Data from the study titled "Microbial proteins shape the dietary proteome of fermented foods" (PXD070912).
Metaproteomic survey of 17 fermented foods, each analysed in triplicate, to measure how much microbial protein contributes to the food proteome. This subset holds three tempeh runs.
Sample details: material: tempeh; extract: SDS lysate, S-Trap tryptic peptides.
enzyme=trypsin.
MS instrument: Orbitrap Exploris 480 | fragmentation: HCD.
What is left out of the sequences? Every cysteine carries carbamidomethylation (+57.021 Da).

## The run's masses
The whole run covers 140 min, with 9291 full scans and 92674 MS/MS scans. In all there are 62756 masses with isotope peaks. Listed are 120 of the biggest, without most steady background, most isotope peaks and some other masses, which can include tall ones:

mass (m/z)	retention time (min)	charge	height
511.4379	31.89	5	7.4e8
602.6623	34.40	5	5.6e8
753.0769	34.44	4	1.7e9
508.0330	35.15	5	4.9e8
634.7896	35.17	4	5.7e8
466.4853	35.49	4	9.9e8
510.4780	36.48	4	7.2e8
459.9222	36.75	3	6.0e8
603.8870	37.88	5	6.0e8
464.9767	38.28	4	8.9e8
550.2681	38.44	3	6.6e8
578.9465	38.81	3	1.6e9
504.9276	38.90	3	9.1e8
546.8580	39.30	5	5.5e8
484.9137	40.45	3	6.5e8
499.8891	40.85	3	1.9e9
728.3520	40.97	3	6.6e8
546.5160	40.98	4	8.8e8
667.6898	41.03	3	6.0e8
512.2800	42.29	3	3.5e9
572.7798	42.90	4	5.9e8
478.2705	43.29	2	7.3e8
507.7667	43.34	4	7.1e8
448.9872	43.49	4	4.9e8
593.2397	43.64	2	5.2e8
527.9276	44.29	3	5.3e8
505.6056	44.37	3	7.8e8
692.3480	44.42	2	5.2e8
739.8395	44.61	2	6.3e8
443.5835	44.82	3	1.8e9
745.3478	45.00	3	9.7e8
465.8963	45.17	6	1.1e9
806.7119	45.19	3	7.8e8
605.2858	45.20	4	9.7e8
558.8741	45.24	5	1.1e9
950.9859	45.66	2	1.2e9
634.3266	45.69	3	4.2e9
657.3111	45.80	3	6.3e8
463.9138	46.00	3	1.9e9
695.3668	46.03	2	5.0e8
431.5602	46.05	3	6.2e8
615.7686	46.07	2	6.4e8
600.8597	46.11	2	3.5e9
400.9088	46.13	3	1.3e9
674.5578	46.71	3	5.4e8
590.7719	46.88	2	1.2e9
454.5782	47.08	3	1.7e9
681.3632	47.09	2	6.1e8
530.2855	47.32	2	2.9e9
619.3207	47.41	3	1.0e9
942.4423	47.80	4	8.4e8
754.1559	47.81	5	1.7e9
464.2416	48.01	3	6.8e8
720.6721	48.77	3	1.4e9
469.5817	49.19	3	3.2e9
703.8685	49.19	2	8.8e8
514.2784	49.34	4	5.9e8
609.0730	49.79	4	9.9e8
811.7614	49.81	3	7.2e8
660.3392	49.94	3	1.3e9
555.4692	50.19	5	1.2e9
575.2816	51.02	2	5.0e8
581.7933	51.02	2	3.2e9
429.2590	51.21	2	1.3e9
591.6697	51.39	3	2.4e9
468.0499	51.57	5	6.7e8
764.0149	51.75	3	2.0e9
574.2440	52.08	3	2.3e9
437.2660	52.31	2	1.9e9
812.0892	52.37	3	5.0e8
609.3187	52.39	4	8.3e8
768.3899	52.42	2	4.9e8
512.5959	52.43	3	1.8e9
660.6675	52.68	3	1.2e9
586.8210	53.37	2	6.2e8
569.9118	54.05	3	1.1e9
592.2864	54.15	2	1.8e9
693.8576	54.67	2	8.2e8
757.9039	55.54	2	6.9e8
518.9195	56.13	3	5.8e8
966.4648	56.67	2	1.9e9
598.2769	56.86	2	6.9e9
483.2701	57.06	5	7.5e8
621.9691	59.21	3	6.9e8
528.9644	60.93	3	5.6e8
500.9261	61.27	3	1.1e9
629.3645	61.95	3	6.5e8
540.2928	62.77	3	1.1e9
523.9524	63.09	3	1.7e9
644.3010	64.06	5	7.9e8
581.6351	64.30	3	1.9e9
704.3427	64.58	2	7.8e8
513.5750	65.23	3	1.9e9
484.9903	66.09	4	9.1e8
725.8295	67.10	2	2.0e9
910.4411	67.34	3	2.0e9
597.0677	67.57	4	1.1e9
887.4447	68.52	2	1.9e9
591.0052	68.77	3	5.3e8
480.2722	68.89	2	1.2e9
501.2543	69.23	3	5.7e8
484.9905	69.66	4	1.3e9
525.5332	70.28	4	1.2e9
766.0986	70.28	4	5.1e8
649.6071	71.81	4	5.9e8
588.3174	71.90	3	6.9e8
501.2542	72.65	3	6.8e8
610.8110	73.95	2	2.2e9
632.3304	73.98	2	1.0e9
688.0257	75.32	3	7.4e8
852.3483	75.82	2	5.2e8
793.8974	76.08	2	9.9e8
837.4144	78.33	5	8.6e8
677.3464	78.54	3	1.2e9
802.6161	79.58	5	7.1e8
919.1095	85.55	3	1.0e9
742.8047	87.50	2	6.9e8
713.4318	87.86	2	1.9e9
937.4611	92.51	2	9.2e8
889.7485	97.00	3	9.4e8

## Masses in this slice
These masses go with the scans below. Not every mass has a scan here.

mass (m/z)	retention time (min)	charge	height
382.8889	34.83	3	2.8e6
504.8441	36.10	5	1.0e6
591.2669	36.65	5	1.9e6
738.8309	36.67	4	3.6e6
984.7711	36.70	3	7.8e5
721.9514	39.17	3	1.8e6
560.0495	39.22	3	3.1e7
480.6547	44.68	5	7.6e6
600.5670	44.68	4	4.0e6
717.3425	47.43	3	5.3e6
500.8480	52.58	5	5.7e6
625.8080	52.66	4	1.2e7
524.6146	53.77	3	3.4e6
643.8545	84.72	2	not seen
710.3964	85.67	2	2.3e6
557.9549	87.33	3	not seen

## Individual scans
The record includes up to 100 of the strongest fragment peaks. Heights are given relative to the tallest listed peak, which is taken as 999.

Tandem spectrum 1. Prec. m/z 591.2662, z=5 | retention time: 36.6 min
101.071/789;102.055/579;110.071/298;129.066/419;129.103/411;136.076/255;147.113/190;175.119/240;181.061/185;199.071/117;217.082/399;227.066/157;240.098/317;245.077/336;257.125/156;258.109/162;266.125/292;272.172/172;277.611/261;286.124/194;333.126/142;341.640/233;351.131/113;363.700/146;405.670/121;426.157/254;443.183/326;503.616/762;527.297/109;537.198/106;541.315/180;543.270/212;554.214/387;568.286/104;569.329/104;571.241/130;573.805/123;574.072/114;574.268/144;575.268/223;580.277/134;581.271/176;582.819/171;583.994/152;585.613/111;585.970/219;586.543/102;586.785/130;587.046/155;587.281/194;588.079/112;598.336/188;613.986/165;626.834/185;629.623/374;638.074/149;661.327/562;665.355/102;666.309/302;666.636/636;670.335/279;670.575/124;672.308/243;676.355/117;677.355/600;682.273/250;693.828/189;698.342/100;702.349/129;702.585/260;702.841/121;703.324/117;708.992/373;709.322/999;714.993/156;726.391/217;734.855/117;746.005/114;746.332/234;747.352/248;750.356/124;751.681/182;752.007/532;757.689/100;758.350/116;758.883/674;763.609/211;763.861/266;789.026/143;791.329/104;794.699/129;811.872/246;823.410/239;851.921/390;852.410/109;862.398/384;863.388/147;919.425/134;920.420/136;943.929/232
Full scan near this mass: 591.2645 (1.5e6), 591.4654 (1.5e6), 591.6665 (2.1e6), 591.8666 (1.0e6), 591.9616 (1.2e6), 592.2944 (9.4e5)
Likeliest peptide: HQCQQQQQYTEGDKRVCLQSCDR 99%
Explained peaks: Q immonium at 101.071, E immonium at 102.055, y_10^2 at 661.327, y_3-17^2 at 217.082, b_4 at 554.214, y_14^2 at 862.398, y_15^3 at 629.623, H immonium at 110.071, b_2 at 266.125, b_4^2 at 277.611, Y immonium at 136.076, b_3 at 426.157, b_5 at 682.273, y_12^2 at 747.352, y_13^2 at 811.872, b_16^3 at 672.308, y_1 at 175.119, b_5^2 at 341.640, y_15^2 at 943.929, y_14^3 at 575.268, y_17^3 at 714.993, b_5-17^2 at 333.126, b_6^2 at 405.670

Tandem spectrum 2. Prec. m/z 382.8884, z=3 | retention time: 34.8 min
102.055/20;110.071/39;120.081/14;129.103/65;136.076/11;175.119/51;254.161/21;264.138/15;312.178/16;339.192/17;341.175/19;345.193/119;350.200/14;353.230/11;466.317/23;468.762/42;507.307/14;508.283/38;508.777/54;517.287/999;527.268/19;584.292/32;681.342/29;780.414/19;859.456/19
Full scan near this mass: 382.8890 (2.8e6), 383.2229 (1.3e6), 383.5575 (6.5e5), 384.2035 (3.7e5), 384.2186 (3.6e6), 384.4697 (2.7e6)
Likeliest peptide: IPRVPGGGTHR 99%
Explained peaks: y_10^2 at 517.287, y_10^3 at 345.193, y_10-17^2 at 508.777, y_1 at 175.119, y_9^2 at 468.762, H immonium at 110.071, y_10-18^2 at 508.283, y_6 at 584.292, y_7 at 681.342, b_4 at 466.317, internal PR at 254.161, y_5 at 527.268, y_8 at 780.414, y_7^2 at 341.175, y_2 at 312.178, y_5^2 at 264.138, internal PRVPG at 507.307, internal PRV at 353.230

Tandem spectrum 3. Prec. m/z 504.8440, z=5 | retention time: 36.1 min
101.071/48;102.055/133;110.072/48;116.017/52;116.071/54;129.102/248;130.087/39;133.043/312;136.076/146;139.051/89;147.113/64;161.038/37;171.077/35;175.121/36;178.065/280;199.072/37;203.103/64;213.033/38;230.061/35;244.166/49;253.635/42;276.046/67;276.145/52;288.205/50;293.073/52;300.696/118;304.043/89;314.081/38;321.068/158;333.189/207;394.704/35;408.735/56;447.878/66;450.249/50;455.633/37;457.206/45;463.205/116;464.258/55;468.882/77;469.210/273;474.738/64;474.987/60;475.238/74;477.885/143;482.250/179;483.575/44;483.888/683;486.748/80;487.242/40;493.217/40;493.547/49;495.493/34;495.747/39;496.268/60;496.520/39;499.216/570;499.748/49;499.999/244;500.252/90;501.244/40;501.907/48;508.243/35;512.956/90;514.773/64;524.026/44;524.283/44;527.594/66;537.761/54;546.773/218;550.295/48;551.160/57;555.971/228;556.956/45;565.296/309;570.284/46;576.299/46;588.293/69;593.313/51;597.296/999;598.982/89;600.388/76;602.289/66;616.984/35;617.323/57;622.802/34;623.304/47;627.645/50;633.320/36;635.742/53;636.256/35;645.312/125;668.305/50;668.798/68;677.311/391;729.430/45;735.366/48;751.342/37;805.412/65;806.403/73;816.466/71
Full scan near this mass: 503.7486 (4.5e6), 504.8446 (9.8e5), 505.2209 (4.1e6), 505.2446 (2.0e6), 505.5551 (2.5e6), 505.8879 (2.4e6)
Likeliest peptide: TKDYAGDTAQTSKDYAGDAAQKSK 60%
Explained peaks: y_1-18 at 129.102, Y immonium at 136.076, y_1 at 147.113, y_14^2 at 735.366, Q immonium at 101.071, y_16^3 at 556.956, parent-18^5 at 501.244, y_1-17 at 130.087, b_4 at 508.243

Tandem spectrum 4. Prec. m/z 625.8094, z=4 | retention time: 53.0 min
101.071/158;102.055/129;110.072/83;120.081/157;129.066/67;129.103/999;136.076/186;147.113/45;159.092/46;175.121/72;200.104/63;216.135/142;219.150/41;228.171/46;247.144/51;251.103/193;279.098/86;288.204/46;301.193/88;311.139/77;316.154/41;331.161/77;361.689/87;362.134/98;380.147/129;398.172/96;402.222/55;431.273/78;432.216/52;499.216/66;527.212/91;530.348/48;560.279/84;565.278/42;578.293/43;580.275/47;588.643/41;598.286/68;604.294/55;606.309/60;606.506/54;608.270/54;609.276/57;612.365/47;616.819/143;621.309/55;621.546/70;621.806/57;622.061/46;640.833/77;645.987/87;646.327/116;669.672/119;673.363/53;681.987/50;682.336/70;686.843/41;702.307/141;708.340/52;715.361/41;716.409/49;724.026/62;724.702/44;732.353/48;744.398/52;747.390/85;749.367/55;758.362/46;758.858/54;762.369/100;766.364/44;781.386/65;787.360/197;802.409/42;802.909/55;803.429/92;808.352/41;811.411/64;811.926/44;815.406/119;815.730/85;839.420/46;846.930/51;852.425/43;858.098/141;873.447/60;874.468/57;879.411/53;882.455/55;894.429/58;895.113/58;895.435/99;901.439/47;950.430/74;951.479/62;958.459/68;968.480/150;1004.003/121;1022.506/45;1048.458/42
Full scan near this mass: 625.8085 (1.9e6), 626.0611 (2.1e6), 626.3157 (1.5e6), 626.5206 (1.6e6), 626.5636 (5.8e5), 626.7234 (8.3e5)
Likeliest peptide: SKDYAGDAAQNVKDYASDAVQKR 99%
Explained peaks: Y immonium at 136.076, Q immonium at 101.071, y_18^2 at 968.480, b_2 at 216.135, y_19^2 at 1004.003, y_19^3 at 669.672, y_18^3+i at 646.327, y_21^3 at 762.369, y_7 at 803.429, y_5^2 at 301.193, y_18^3 at 645.987, y_13^2 at 747.390, y_3 at 431.273, y_11^2 at 640.833, b_3 at 331.161, b_18^2 at 950.430, y_1 at 175.121, parent-17^4 at 621.546, y_14^2 at 811.411, y_20^3 at 724.026, y_16-18^2 at 873.447, y_8 at 874.468, parent-18^4 at 621.309, y_16^2 at 882.455, y_14-17^2 at 802.909, y_7^2 at 402.222, y_15^2 at 846.930, y_6 at 716.409, y_4 at 530.348, b_14^2 at 732.353, y_14-18^2 at 802.409, b_8 at 808.352, y_16^3 at 588.643

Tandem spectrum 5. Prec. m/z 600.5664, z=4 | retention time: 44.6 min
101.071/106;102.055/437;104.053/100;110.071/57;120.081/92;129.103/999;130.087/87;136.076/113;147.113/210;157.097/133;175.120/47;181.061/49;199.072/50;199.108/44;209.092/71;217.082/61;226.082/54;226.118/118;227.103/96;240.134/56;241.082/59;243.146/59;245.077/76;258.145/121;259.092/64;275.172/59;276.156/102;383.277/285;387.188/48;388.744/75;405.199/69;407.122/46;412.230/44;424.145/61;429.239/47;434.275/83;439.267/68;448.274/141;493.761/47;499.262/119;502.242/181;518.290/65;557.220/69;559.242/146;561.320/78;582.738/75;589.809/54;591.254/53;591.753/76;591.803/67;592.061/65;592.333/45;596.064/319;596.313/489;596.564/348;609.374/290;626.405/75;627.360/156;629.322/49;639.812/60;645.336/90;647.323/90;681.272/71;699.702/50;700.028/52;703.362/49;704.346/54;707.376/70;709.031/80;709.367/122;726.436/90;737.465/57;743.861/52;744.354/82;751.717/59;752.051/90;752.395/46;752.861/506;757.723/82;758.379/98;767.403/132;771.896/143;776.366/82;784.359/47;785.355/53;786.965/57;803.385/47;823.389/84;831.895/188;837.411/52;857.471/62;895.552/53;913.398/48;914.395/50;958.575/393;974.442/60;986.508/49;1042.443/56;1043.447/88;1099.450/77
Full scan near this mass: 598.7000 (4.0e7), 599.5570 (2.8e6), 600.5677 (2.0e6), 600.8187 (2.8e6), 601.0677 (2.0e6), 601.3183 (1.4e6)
Likeliest peptide: RLLPEKGTPEYEEMVKSHQK 99%
Explained peaks: y_1-18 at 129.103, y_12^2 at 752.861, parent-17^4 at 596.313, E immonium at 102.055, parent-17^4+i at 596.564, parent-18^4 at 596.064, b_5 at 609.374, b_3 at 383.277, y_1 at 147.113, y_14^2 at 831.895, y_12^3 at 502.242, y_5 at 627.360, b_13^2 at 771.896, b_8^2 at 448.274, b_18^3+i at 709.367, y_2-17 at 258.145, y_4 at 499.262, Y immonium at 136.076, Q immonium at 101.071, M immonium at 104.053, internal PE at 227.103, y_6 at 726.436, b_19^3+i at 752.051, y_1-17 at 130.087, y_14-17^2 at 823.389, y_12-17^2 at 744.354, b_18^3 at 709.031, b_10^2 at 561.320, b_7-18^2 at 388.744, internal PE-18 at 209.092, b_12^2 at 707.376, b_8-18^2 at 439.267, internal EE at 259.092, y_7 at 857.471, y_10^2 at 639.812, y_2 at 275.172, b_19^3 at 751.717, internal EE-18 at 241.082, b_6 at 737.465, H immonium at 110.071, y_12-18^2 at 743.861, b_14^2 at 837.411, y_8 at 986.508, y_13^2 at 803.385, y_8^2 at 493.761, y_7^2 at 429.239, y_3 at 412.230, internal TP at 199.108

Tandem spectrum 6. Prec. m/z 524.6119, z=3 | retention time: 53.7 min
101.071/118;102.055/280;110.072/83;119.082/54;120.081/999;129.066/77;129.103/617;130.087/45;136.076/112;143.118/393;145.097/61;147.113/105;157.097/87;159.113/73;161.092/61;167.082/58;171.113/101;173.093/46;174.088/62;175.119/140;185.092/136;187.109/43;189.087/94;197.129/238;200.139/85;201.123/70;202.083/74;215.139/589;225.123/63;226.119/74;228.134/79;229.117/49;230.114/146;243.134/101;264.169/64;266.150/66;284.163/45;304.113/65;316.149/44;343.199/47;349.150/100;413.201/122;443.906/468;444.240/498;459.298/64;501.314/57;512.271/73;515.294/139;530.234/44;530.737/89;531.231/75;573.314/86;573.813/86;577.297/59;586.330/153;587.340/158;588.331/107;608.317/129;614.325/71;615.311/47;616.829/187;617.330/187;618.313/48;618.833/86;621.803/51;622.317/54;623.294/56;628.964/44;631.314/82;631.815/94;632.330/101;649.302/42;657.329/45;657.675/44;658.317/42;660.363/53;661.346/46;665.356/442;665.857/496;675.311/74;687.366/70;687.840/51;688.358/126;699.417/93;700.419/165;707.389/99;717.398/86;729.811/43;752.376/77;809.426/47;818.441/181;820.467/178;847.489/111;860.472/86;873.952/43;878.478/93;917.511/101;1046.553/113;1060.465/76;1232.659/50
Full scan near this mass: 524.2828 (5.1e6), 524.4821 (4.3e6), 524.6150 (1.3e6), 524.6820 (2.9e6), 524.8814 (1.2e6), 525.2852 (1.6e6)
Likeliest peptide: ELPSVEVTEEGVRK 99%
Explained peaks: y_1-18 at 129.103, a_2 at 215.139, y_12^3+i at 444.240, y_12^2+i at 665.857, y_12^3 at 443.906, y_12^2 at 665.356, a_1 at 102.055, y_11^2 at 616.829, y_11^2+i at 617.330, y_7 at 818.441, y_11-17^2 at 608.317, y_9 at 1046.553, y_1 at 147.113, y_8 at 917.511, b_2 at 243.134, y_10^2+i at 573.813, y_10^2 at 573.314, y_6 at 717.398, internal PSVEV at 512.271, internal PSV-18 at 266.150, b_2-18 at 225.123, y_11 at 1232.659, internal PSV at 284.163, y_1-17 at 130.087, internal SVE at 316.149

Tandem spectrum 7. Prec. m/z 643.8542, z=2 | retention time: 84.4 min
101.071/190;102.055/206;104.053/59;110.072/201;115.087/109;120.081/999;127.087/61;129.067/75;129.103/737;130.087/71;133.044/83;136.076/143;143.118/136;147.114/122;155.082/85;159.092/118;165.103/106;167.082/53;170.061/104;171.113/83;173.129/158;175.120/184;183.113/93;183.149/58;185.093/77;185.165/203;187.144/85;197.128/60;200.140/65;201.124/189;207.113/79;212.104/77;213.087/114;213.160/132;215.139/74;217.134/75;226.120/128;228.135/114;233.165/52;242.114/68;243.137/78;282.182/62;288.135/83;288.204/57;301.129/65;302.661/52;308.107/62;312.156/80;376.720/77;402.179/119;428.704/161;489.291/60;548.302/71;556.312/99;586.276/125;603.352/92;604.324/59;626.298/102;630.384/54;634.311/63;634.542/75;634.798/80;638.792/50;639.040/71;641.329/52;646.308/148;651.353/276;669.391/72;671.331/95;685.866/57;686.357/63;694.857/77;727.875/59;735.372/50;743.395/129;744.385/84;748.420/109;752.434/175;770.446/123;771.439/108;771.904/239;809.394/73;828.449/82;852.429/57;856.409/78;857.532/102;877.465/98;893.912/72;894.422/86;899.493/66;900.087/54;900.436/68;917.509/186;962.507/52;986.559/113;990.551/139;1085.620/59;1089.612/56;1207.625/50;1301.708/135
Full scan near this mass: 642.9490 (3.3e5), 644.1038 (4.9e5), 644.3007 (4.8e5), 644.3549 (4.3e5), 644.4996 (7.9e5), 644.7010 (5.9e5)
Likeliest peptide: not identified

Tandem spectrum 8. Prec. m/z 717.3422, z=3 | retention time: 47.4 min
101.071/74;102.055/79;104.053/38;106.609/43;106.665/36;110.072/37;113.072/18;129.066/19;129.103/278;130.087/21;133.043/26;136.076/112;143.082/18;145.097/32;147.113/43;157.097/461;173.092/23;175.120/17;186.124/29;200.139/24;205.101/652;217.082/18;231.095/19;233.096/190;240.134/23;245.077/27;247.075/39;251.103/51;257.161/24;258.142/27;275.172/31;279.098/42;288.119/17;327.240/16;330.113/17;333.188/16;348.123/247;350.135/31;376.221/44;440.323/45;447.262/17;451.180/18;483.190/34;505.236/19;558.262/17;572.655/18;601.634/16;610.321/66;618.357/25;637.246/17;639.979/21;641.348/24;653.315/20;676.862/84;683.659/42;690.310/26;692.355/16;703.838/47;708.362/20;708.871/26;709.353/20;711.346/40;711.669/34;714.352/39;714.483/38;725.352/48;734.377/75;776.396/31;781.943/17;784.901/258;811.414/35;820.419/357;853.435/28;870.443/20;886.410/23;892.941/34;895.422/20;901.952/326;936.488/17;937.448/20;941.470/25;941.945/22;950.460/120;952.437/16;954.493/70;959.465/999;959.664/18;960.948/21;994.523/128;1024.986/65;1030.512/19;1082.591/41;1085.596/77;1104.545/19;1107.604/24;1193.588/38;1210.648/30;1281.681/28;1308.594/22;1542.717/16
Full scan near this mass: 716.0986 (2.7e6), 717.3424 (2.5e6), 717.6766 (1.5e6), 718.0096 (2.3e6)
Likeliest peptide: TMDYATDAAQKTKDYATQK 99%
Explained peaks: y_17^2 at 959.465, a_2 at 205.101, y_15^2 at 820.419, y_16^2 at 901.952, y_1-18 at 129.103, y_14^2 at 784.901, b_3 at 348.123, b_2 at 233.096, y_17-18^2 at 950.460, Y immonium at 136.076, y_12^2 at 676.862, y_13^2 at 734.377, Q immonium at 101.071, y_8 at 954.493, y_5 at 610.321, y_18^2 at 1024.986, internal DY-28 at 251.103, y_6 at 725.352, y_3 at 376.221, y_1 at 147.113, y_18^3 at 683.659, internal DY at 279.098, y_9 at 1082.591, internal MD at 247.075, M immonium at 104.053, y_15-18^2 at 811.414, parent-17^3 at 711.669, y_16-18^2 at 892.941, internal AT-28 at 145.097, y_2 at 275.172, internal DYA at 350.135, y_10 at 1210.648, y_11 at 1281.681, y_7 at 853.435, y_2-17 at 258.142, y_2-18 at 257.161, y_11^2 at 641.348, internal AT at 173.092, y_1-17 at 130.087, y_17^3 at 639.979, internal DYAT at 451.180, internal AA at 143.082, internal TD at 217.082, y_8-18 at 936.488, internal ATD at 288.119, b_3-18 at 330.113, y_4 at 447.262, y_16^3 at 601.634

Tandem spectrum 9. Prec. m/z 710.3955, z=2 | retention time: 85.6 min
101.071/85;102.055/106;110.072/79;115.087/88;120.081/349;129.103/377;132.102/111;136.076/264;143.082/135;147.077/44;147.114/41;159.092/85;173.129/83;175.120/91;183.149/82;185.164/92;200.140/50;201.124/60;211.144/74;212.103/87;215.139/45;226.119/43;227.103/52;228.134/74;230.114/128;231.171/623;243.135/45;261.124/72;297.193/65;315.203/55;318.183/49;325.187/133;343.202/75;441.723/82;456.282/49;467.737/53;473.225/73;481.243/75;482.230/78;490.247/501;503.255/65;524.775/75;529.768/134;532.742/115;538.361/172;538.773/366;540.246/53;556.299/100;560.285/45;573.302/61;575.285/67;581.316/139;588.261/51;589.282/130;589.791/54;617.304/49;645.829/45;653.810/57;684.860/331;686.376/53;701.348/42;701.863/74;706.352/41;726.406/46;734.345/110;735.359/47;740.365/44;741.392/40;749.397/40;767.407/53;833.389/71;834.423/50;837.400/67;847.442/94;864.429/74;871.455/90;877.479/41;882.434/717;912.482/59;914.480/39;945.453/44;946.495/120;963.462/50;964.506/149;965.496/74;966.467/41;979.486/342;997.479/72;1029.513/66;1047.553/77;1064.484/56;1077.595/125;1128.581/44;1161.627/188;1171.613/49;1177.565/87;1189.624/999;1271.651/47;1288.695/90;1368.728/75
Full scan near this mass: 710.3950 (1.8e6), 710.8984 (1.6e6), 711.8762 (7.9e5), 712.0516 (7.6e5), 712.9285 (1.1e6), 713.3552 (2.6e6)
Likeliest peptide: AASILSSHDPPIVL 99%
Explained peaks: b_12 at 1189.624, b_9 at 882.434, y_2 at 231.171, b_10^2 at 490.247, b_11^2 at 538.773, b_10 at 979.486, a_12 at 1161.627, y_5 at 538.361, y_9 at 964.506, b_2 at 143.082, b_11-18^2 at 529.768, b_4-18 at 325.187, b_3 at 230.114, y_10 at 1077.595, y_9-18 at 946.495, y_1 at 132.102, b_13 at 1288.695, a_2 at 115.087, b_3-18 at 212.103, internal SI-28 at 173.129, b_9^2 at 441.723, internal PI-28 at 183.149, H immonium at 110.072, b_10-18^2 at 481.243, b_4 at 343.202, b_9-18 at 864.429, internal PI at 211.144, internal SI at 201.124, a_4 at 315.203, b_8 at 767.407, b_5 at 456.282, b_12-18 at 1171.613, y_8 at 877.479, b_8-18 at 749.397

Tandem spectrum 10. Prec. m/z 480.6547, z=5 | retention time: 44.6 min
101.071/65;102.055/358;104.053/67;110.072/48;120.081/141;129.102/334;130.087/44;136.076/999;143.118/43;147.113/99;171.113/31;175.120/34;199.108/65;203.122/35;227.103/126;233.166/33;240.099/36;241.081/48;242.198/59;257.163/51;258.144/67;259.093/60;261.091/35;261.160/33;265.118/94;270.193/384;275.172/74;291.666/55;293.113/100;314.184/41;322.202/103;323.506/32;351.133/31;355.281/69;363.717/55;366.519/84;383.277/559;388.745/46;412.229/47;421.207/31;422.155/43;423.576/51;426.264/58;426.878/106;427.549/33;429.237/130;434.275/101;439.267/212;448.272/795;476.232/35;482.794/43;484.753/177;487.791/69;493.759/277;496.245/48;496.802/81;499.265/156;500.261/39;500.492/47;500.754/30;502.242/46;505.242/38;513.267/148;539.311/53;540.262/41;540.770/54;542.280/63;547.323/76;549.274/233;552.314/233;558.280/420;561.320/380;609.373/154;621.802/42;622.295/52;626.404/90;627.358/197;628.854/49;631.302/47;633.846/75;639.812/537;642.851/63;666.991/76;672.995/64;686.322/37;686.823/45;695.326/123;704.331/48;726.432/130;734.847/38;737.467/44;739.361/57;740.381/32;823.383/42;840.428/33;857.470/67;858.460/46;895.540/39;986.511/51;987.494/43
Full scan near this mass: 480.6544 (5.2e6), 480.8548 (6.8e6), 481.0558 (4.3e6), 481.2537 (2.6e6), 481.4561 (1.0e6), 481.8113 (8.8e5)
Same neutral mass as scan 5, in a different charge state and at about the same time. Shared peaks include scan 5's y_5, y_6, y_7, y_7^2, y_8, y_8^2, y_10^2 and y_12^3.
Likeliest peptide: RLLPEKGTPEYEEMVKSHQK 99%
Explained peaks: Y immonium at 136.076, b_8^2 at 448.272, b_3 at 383.277, y_10^2 at 639.812, y_9^2 at 558.280, b_2 at 270.193, b_10^2 at 561.320, E immonium at 102.055, y_1-18 at 129.102, y_8^2 at 493.759, y_9-18^2 at 549.274, b_10-18^2 at 552.314, b_8-18^2 at 439.267, y_5 at 627.358, y_8-18^2 at 484.753, y_4 at 499.265, b_5 at 609.373, internal PEKGT at 513.267, y_6 at 726.432, y_7^2 at 429.237, internal PE at 227.103, y_11-18^2 at 695.326, y_10^3 at 426.878, internal EY at 293.113, y_1 at 147.113, internal EY-28 at 265.118, b_9^2 at 496.802, b_11-18^2 at 633.846, y_2 at 275.172, a_3 at 355.281, b_9-18^2 at 487.791, M immonium at 104.053, y_2-17 at 258.144, y_7 at 857.470, Q immonium at 101.071, internal TP at 199.108, y_17^3 at 672.995, b_11^2 at 642.851, internal EE at 259.093, a_2 at 242.198, y_6^2 at 363.717, y_8 at 986.511, y_2-18 at 257.163, H immonium at 110.072, y_11^2 at 704.331, internal EE-18 at 241.081, y_3 at 412.229, y_10-17^2 at 631.302, y_12^3 at 502.242, b_7-18^2 at 388.745, y_1-17 at 130.087, b_6 at 737.467, internal EYE at 422.155, y_14-17^2 at 823.383, y_5^2 at 314.184, b_8 at 895.540, internal EM at 261.091, internal TP-28 at 171.113

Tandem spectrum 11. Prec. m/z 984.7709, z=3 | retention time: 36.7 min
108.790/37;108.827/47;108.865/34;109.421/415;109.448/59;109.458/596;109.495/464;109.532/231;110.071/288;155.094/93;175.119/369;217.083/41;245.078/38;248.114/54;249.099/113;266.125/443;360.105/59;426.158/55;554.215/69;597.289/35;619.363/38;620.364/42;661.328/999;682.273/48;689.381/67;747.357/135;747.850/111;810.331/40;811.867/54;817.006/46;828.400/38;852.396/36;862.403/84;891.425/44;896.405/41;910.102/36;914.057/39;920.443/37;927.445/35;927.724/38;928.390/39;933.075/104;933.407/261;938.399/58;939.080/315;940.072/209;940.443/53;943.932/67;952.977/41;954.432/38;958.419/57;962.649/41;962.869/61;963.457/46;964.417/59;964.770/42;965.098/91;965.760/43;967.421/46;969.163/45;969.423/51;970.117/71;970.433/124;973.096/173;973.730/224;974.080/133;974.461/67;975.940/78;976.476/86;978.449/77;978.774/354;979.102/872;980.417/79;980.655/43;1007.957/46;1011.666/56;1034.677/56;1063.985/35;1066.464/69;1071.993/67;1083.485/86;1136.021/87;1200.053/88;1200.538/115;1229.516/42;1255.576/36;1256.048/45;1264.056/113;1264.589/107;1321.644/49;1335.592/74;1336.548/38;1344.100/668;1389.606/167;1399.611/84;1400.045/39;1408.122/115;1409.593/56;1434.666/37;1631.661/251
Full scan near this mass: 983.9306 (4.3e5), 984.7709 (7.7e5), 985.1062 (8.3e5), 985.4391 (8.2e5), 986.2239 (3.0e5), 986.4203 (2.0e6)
Same neutral mass as scan 1, at another charge and at about the same time. Shared peaks include that scan's b_4, b_5, y_1, y_10^2, y_12^2, y_13^2, y_14^2 and y_15^2.
Likeliest peptide: HQCQQQQQYTEGDKRVCLQSCDR 99%
Explained peaks: y_10^2 at 661.328, parent-17^3 at 979.102, y_21^2 at 1344.100, b_2 at 266.125, y_1 at 175.119, parent-18^3 at 978.774, y_22^3 at 939.080, H immonium at 110.071, b_13 at 1631.661, b_22^2 at 1389.606, y_12^2 at 747.357, y_22^2 at 1408.122, b_2-17 at 249.099, y_20^2 at 1264.056, y_19^2 at 1200.053, y_18^2 at 1136.021, y_22-17^2 at 1399.611, y_14^2 at 862.403, y_21-17^2 at 1335.592, b_4 at 554.215, b_8 at 1066.464, y_17^2 at 1071.993, y_15^2 at 943.932, b_7 at 938.399, b_15^2 at 958.419, b_3 at 426.158, b_2-18 at 248.114, y_13^2 at 811.867, y_10 at 1321.644, b_5 at 682.273, b_16^2 at 1007.957, b_9 at 1229.516, y_21^3 at 896.405, y_3-17^2 at 217.083, b_6 at 810.331, y_20-17^2 at 1255.576, y_9^2 at 597.289

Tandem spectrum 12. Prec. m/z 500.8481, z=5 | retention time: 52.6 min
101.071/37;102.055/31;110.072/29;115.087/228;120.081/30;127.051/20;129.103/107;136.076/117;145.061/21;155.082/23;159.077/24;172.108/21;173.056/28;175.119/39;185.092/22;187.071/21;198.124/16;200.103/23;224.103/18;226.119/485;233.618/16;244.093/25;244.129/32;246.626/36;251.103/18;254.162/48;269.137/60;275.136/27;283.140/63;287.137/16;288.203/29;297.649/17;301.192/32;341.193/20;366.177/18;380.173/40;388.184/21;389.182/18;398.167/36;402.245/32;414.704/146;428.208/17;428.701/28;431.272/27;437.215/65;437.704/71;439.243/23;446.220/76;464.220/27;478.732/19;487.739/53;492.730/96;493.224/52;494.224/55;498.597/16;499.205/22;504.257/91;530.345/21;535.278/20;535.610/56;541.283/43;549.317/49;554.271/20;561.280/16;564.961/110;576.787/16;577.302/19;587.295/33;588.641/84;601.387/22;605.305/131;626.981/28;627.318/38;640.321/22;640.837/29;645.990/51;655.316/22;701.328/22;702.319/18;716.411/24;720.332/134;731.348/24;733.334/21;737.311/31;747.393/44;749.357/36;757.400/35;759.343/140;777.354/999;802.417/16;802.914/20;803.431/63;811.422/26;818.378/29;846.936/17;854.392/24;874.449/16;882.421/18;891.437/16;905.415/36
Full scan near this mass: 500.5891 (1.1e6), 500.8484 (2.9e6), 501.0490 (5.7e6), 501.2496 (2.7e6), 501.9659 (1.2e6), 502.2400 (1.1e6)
Same neutral mass as scan 4, at another charge and at about the same time. Recurring here: that scan's y_6, y_7, y_11^2, y_13^2, y_14^2, y_15^2, y_16^3 and y_18^3.
Likeliest peptide: SKDYAGDAAQNVKDYASDAVQKR 99%
Explained peaks: Y immonium at 136.076, y_15^3 at 564.961, y_16^3 at 588.641, y_7 at 803.431, b_5^2 at 283.140, b_4 at 494.224, y_18^3 at 645.990, y_13^2 at 747.393, y_14^3 at 541.283, y_1 at 175.119, y_17^3+i at 627.318, Q immonium at 101.071, y_5^2 at 301.192, b_7 at 737.311, y_11^2 at 640.837, y_17^3 at 626.981, y_3 at 431.272, y_14^2 at 811.422, y_6 at 716.411, y_5 at 601.387, b_21^3 at 733.334, y_4 at 530.345, y_14-17^2 at 802.914, y_15^2 at 846.936, y_13^3 at 498.597, b_2-18 at 198.124, y_10^2 at 576.787, y_14-18^2 at 802.417

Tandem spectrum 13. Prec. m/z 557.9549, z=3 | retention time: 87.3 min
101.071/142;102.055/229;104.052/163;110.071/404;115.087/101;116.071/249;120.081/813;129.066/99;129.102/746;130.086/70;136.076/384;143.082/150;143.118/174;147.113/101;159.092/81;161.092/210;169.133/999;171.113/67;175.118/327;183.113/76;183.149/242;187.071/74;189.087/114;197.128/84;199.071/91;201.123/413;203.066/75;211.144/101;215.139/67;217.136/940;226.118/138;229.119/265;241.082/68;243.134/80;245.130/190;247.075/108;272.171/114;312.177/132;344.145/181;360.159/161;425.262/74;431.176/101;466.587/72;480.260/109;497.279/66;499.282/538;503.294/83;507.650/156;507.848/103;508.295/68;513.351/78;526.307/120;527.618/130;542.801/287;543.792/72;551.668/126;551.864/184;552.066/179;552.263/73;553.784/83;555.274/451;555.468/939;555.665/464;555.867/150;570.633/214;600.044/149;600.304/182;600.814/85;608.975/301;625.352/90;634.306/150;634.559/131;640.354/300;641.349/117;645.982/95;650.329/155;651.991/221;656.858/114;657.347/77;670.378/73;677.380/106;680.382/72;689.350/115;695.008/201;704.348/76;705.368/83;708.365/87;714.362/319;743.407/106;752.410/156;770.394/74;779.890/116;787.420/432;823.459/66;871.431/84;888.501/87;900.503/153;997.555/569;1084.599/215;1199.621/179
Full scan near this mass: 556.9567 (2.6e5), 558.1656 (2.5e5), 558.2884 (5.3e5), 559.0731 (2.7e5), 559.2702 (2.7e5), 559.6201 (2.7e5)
Likeliest peptide: LMDLDSPLFNTLHR 99%
Explained peaks: a_2 at 217.136, F immonium at 120.081, y_8 at 997.555, y_8^2 at 499.282, y_6 at 787.420, H immonium at 110.071, y_1 at 175.118, y_12^2 at 714.362, y_5 at 640.354, y_9^2 at 542.801, y_9 at 1084.599, b_2 at 245.130, y_10^2 at 600.304, internal DLD at 344.145, y_10 at 1199.621, M immonium at 104.052, b_3 at 360.159, y_7 at 900.503, y_2 at 312.177, y_4 at 526.307, y_13^2 at 779.890, y_11^2 at 656.858, internal DLDS at 431.176, y_12-18^2 at 705.368, y_6-17 at 770.394, y_3 at 425.262, y_4-18 at 508.295

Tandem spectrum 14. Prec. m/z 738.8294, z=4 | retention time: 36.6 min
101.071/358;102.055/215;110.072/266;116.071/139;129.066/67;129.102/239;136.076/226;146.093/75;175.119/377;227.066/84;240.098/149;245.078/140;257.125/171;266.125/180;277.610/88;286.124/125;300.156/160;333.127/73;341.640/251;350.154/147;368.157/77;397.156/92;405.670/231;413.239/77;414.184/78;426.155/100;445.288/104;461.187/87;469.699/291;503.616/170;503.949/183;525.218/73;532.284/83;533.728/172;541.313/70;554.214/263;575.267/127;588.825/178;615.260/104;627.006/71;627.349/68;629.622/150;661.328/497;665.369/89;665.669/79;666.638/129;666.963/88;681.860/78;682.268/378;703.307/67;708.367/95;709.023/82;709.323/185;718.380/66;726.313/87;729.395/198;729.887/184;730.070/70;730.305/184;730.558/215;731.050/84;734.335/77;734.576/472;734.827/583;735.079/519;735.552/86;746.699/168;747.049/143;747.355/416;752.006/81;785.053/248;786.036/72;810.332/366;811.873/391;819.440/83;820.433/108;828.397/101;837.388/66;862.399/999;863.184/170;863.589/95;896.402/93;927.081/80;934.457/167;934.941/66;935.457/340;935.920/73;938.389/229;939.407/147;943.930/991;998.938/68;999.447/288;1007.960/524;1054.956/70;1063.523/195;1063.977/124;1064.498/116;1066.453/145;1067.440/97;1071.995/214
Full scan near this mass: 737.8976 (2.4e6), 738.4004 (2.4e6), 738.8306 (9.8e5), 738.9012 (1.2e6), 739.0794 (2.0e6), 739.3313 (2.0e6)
Same neutral mass as scan 11, in a different charge state and at about the same time. The peaks in common include scan 11's y_1, y_10^2, y_12^2, y_13^2, y_14^2, y_15^2, y_17^2 and y_21^3.
Likeliest peptide: HQCQQQQQYTEGDKRVCLQSCDR 99%
Explained peaks: y_14^2 at 862.399, y_15^2 at 943.930, parent-17^4+i at 734.827, b_16^2 at 1007.960, parent-17^4+2i at 735.079, y_10^2 at 661.328, parent-17^4 at 734.576, y_12^2 at 747.355, y_13^2 at 811.873, b_5 at 682.268, y_1 at 175.119, b_6 at 810.332, Q immonium at 101.071, b_7^2 at 469.699, b_16-17^2 at 999.447, H immonium at 110.072, b_4 at 554.214, b_5^2 at 341.640, b_6^2 at 405.670, b_7 at 938.389, Y immonium at 136.076, E immonium at 102.055, y_17^2 at 1071.995, b_11^2 at 730.305, b_2 at 266.125, b_8^2 at 533.728, internal QQ at 257.125, y_15^3 at 629.622, b_8 at 1066.453, y_14^3 at 575.267, b_9^2 at 615.260, b_3 at 426.155, y_21^3 at 896.402, b_6-17^2 at 397.156, b_4^2 at 277.610, b_7-17^2 at 461.187, b_8-17^2 at 525.218, b_5-17^2 at 333.127
Likely co-fragmented peptide: LGELKDTASDAAKR, charge 2, m/z 737.90; its peaks: b_3 at 300.156, b_4 at 413.239, y_4 at 445.288, y_7 at 718.380, y_9 at 934.457

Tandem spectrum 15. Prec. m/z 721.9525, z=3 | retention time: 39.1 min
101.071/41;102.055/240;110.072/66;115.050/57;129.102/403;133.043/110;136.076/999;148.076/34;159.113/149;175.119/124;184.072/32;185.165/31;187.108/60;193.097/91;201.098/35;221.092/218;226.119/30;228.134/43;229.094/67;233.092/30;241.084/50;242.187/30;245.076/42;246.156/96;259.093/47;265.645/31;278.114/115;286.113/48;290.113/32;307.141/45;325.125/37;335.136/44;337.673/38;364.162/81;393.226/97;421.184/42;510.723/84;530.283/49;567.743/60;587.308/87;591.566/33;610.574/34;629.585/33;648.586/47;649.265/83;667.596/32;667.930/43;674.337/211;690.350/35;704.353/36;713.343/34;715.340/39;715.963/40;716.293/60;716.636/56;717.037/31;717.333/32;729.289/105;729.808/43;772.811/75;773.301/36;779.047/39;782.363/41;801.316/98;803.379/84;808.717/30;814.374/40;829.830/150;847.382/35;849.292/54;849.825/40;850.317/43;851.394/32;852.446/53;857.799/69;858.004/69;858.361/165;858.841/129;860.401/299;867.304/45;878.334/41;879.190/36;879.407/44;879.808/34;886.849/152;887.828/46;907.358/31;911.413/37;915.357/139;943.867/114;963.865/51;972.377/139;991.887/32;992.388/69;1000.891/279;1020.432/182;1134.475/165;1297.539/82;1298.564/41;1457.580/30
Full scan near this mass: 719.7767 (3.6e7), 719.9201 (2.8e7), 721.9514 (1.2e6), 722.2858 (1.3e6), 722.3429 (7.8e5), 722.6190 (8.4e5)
Likeliest peptide: YGGGGGGGGSCYNCGESGHFAR 99%
Explained peaks: Y immonium at 136.076, y_8 at 860.401, y_21^2 at 1000.891, E immonium at 102.055, b_2 at 221.092, y_6 at 674.337, y_9 at 1020.432, y_10 at 1134.475, y_17^2 at 886.849, y_15^2 at 829.830, y_18^2 at 915.357, y_20^2 at 972.377, y_1 at 175.119, b_3 at 278.114, y_19^2 at 943.867, C(cam) immonium at 133.043, y_12^2 at 729.289, y_14^2 at 801.316, y_3 at 393.226, y_2 at 246.156, a_2 at 193.097, y_5 at 587.308, y_7 at 803.379, y_9^2 at 510.723, y_11^2 at 649.265, y_11 at 1297.539, y_13^2 at 772.811, y_21-17^2 at 992.388, internal GGGG at 229.094, H immonium at 110.072, y_10^2 at 567.743, internal GG at 115.050, b_11-18 at 849.292, y_20-17^2 at 963.865, y_4 at 530.283, y_20^3 at 648.586, a_4 at 307.141, b_11 at 867.304, b_4 at 335.136, y_21^3+i at 667.930, y_17-17^2 at 878.334, y_16-17^2 at 849.825, y_6^2 at 337.673, y_19^3 at 629.585, y_21^3 at 667.596, y_21-18^2 at 991.887, y_4^2 at 265.645, y_12 at 1457.580

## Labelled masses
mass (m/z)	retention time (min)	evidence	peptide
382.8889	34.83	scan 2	IPRVPGGGTHR
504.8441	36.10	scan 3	TKDYAGDTAQTSKDYAGDAAQKSK (uncertain)
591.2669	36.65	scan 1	HQCQQQQQYTEGDKRVCLQSCDR
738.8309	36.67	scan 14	HQCQQQQQYTEGDKRVCLQSCDR
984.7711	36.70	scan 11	HQCQQQQQYTEGDKRVCLQSCDR
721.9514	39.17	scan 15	YGGGGGGGGSCYNCGESGHFAR
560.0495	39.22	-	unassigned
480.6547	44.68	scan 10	RLLPEKGTPEYEEMVKSHQK
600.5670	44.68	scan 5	RLLPEKGTPEYEEMVKSHQK
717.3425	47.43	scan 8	TMDYATDAAQKTKDYATQK
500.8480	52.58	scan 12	SKDYAGDAAQNVKDYASDAVQKR
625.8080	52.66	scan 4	SKDYAGDAAQNVKDYASDAVQKR
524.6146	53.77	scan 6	ELPSVEVTEEGVRK
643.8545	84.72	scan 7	unassigned
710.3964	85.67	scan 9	AASILSSHDPPIVL
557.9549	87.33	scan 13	LMDLDSPLFNTLHR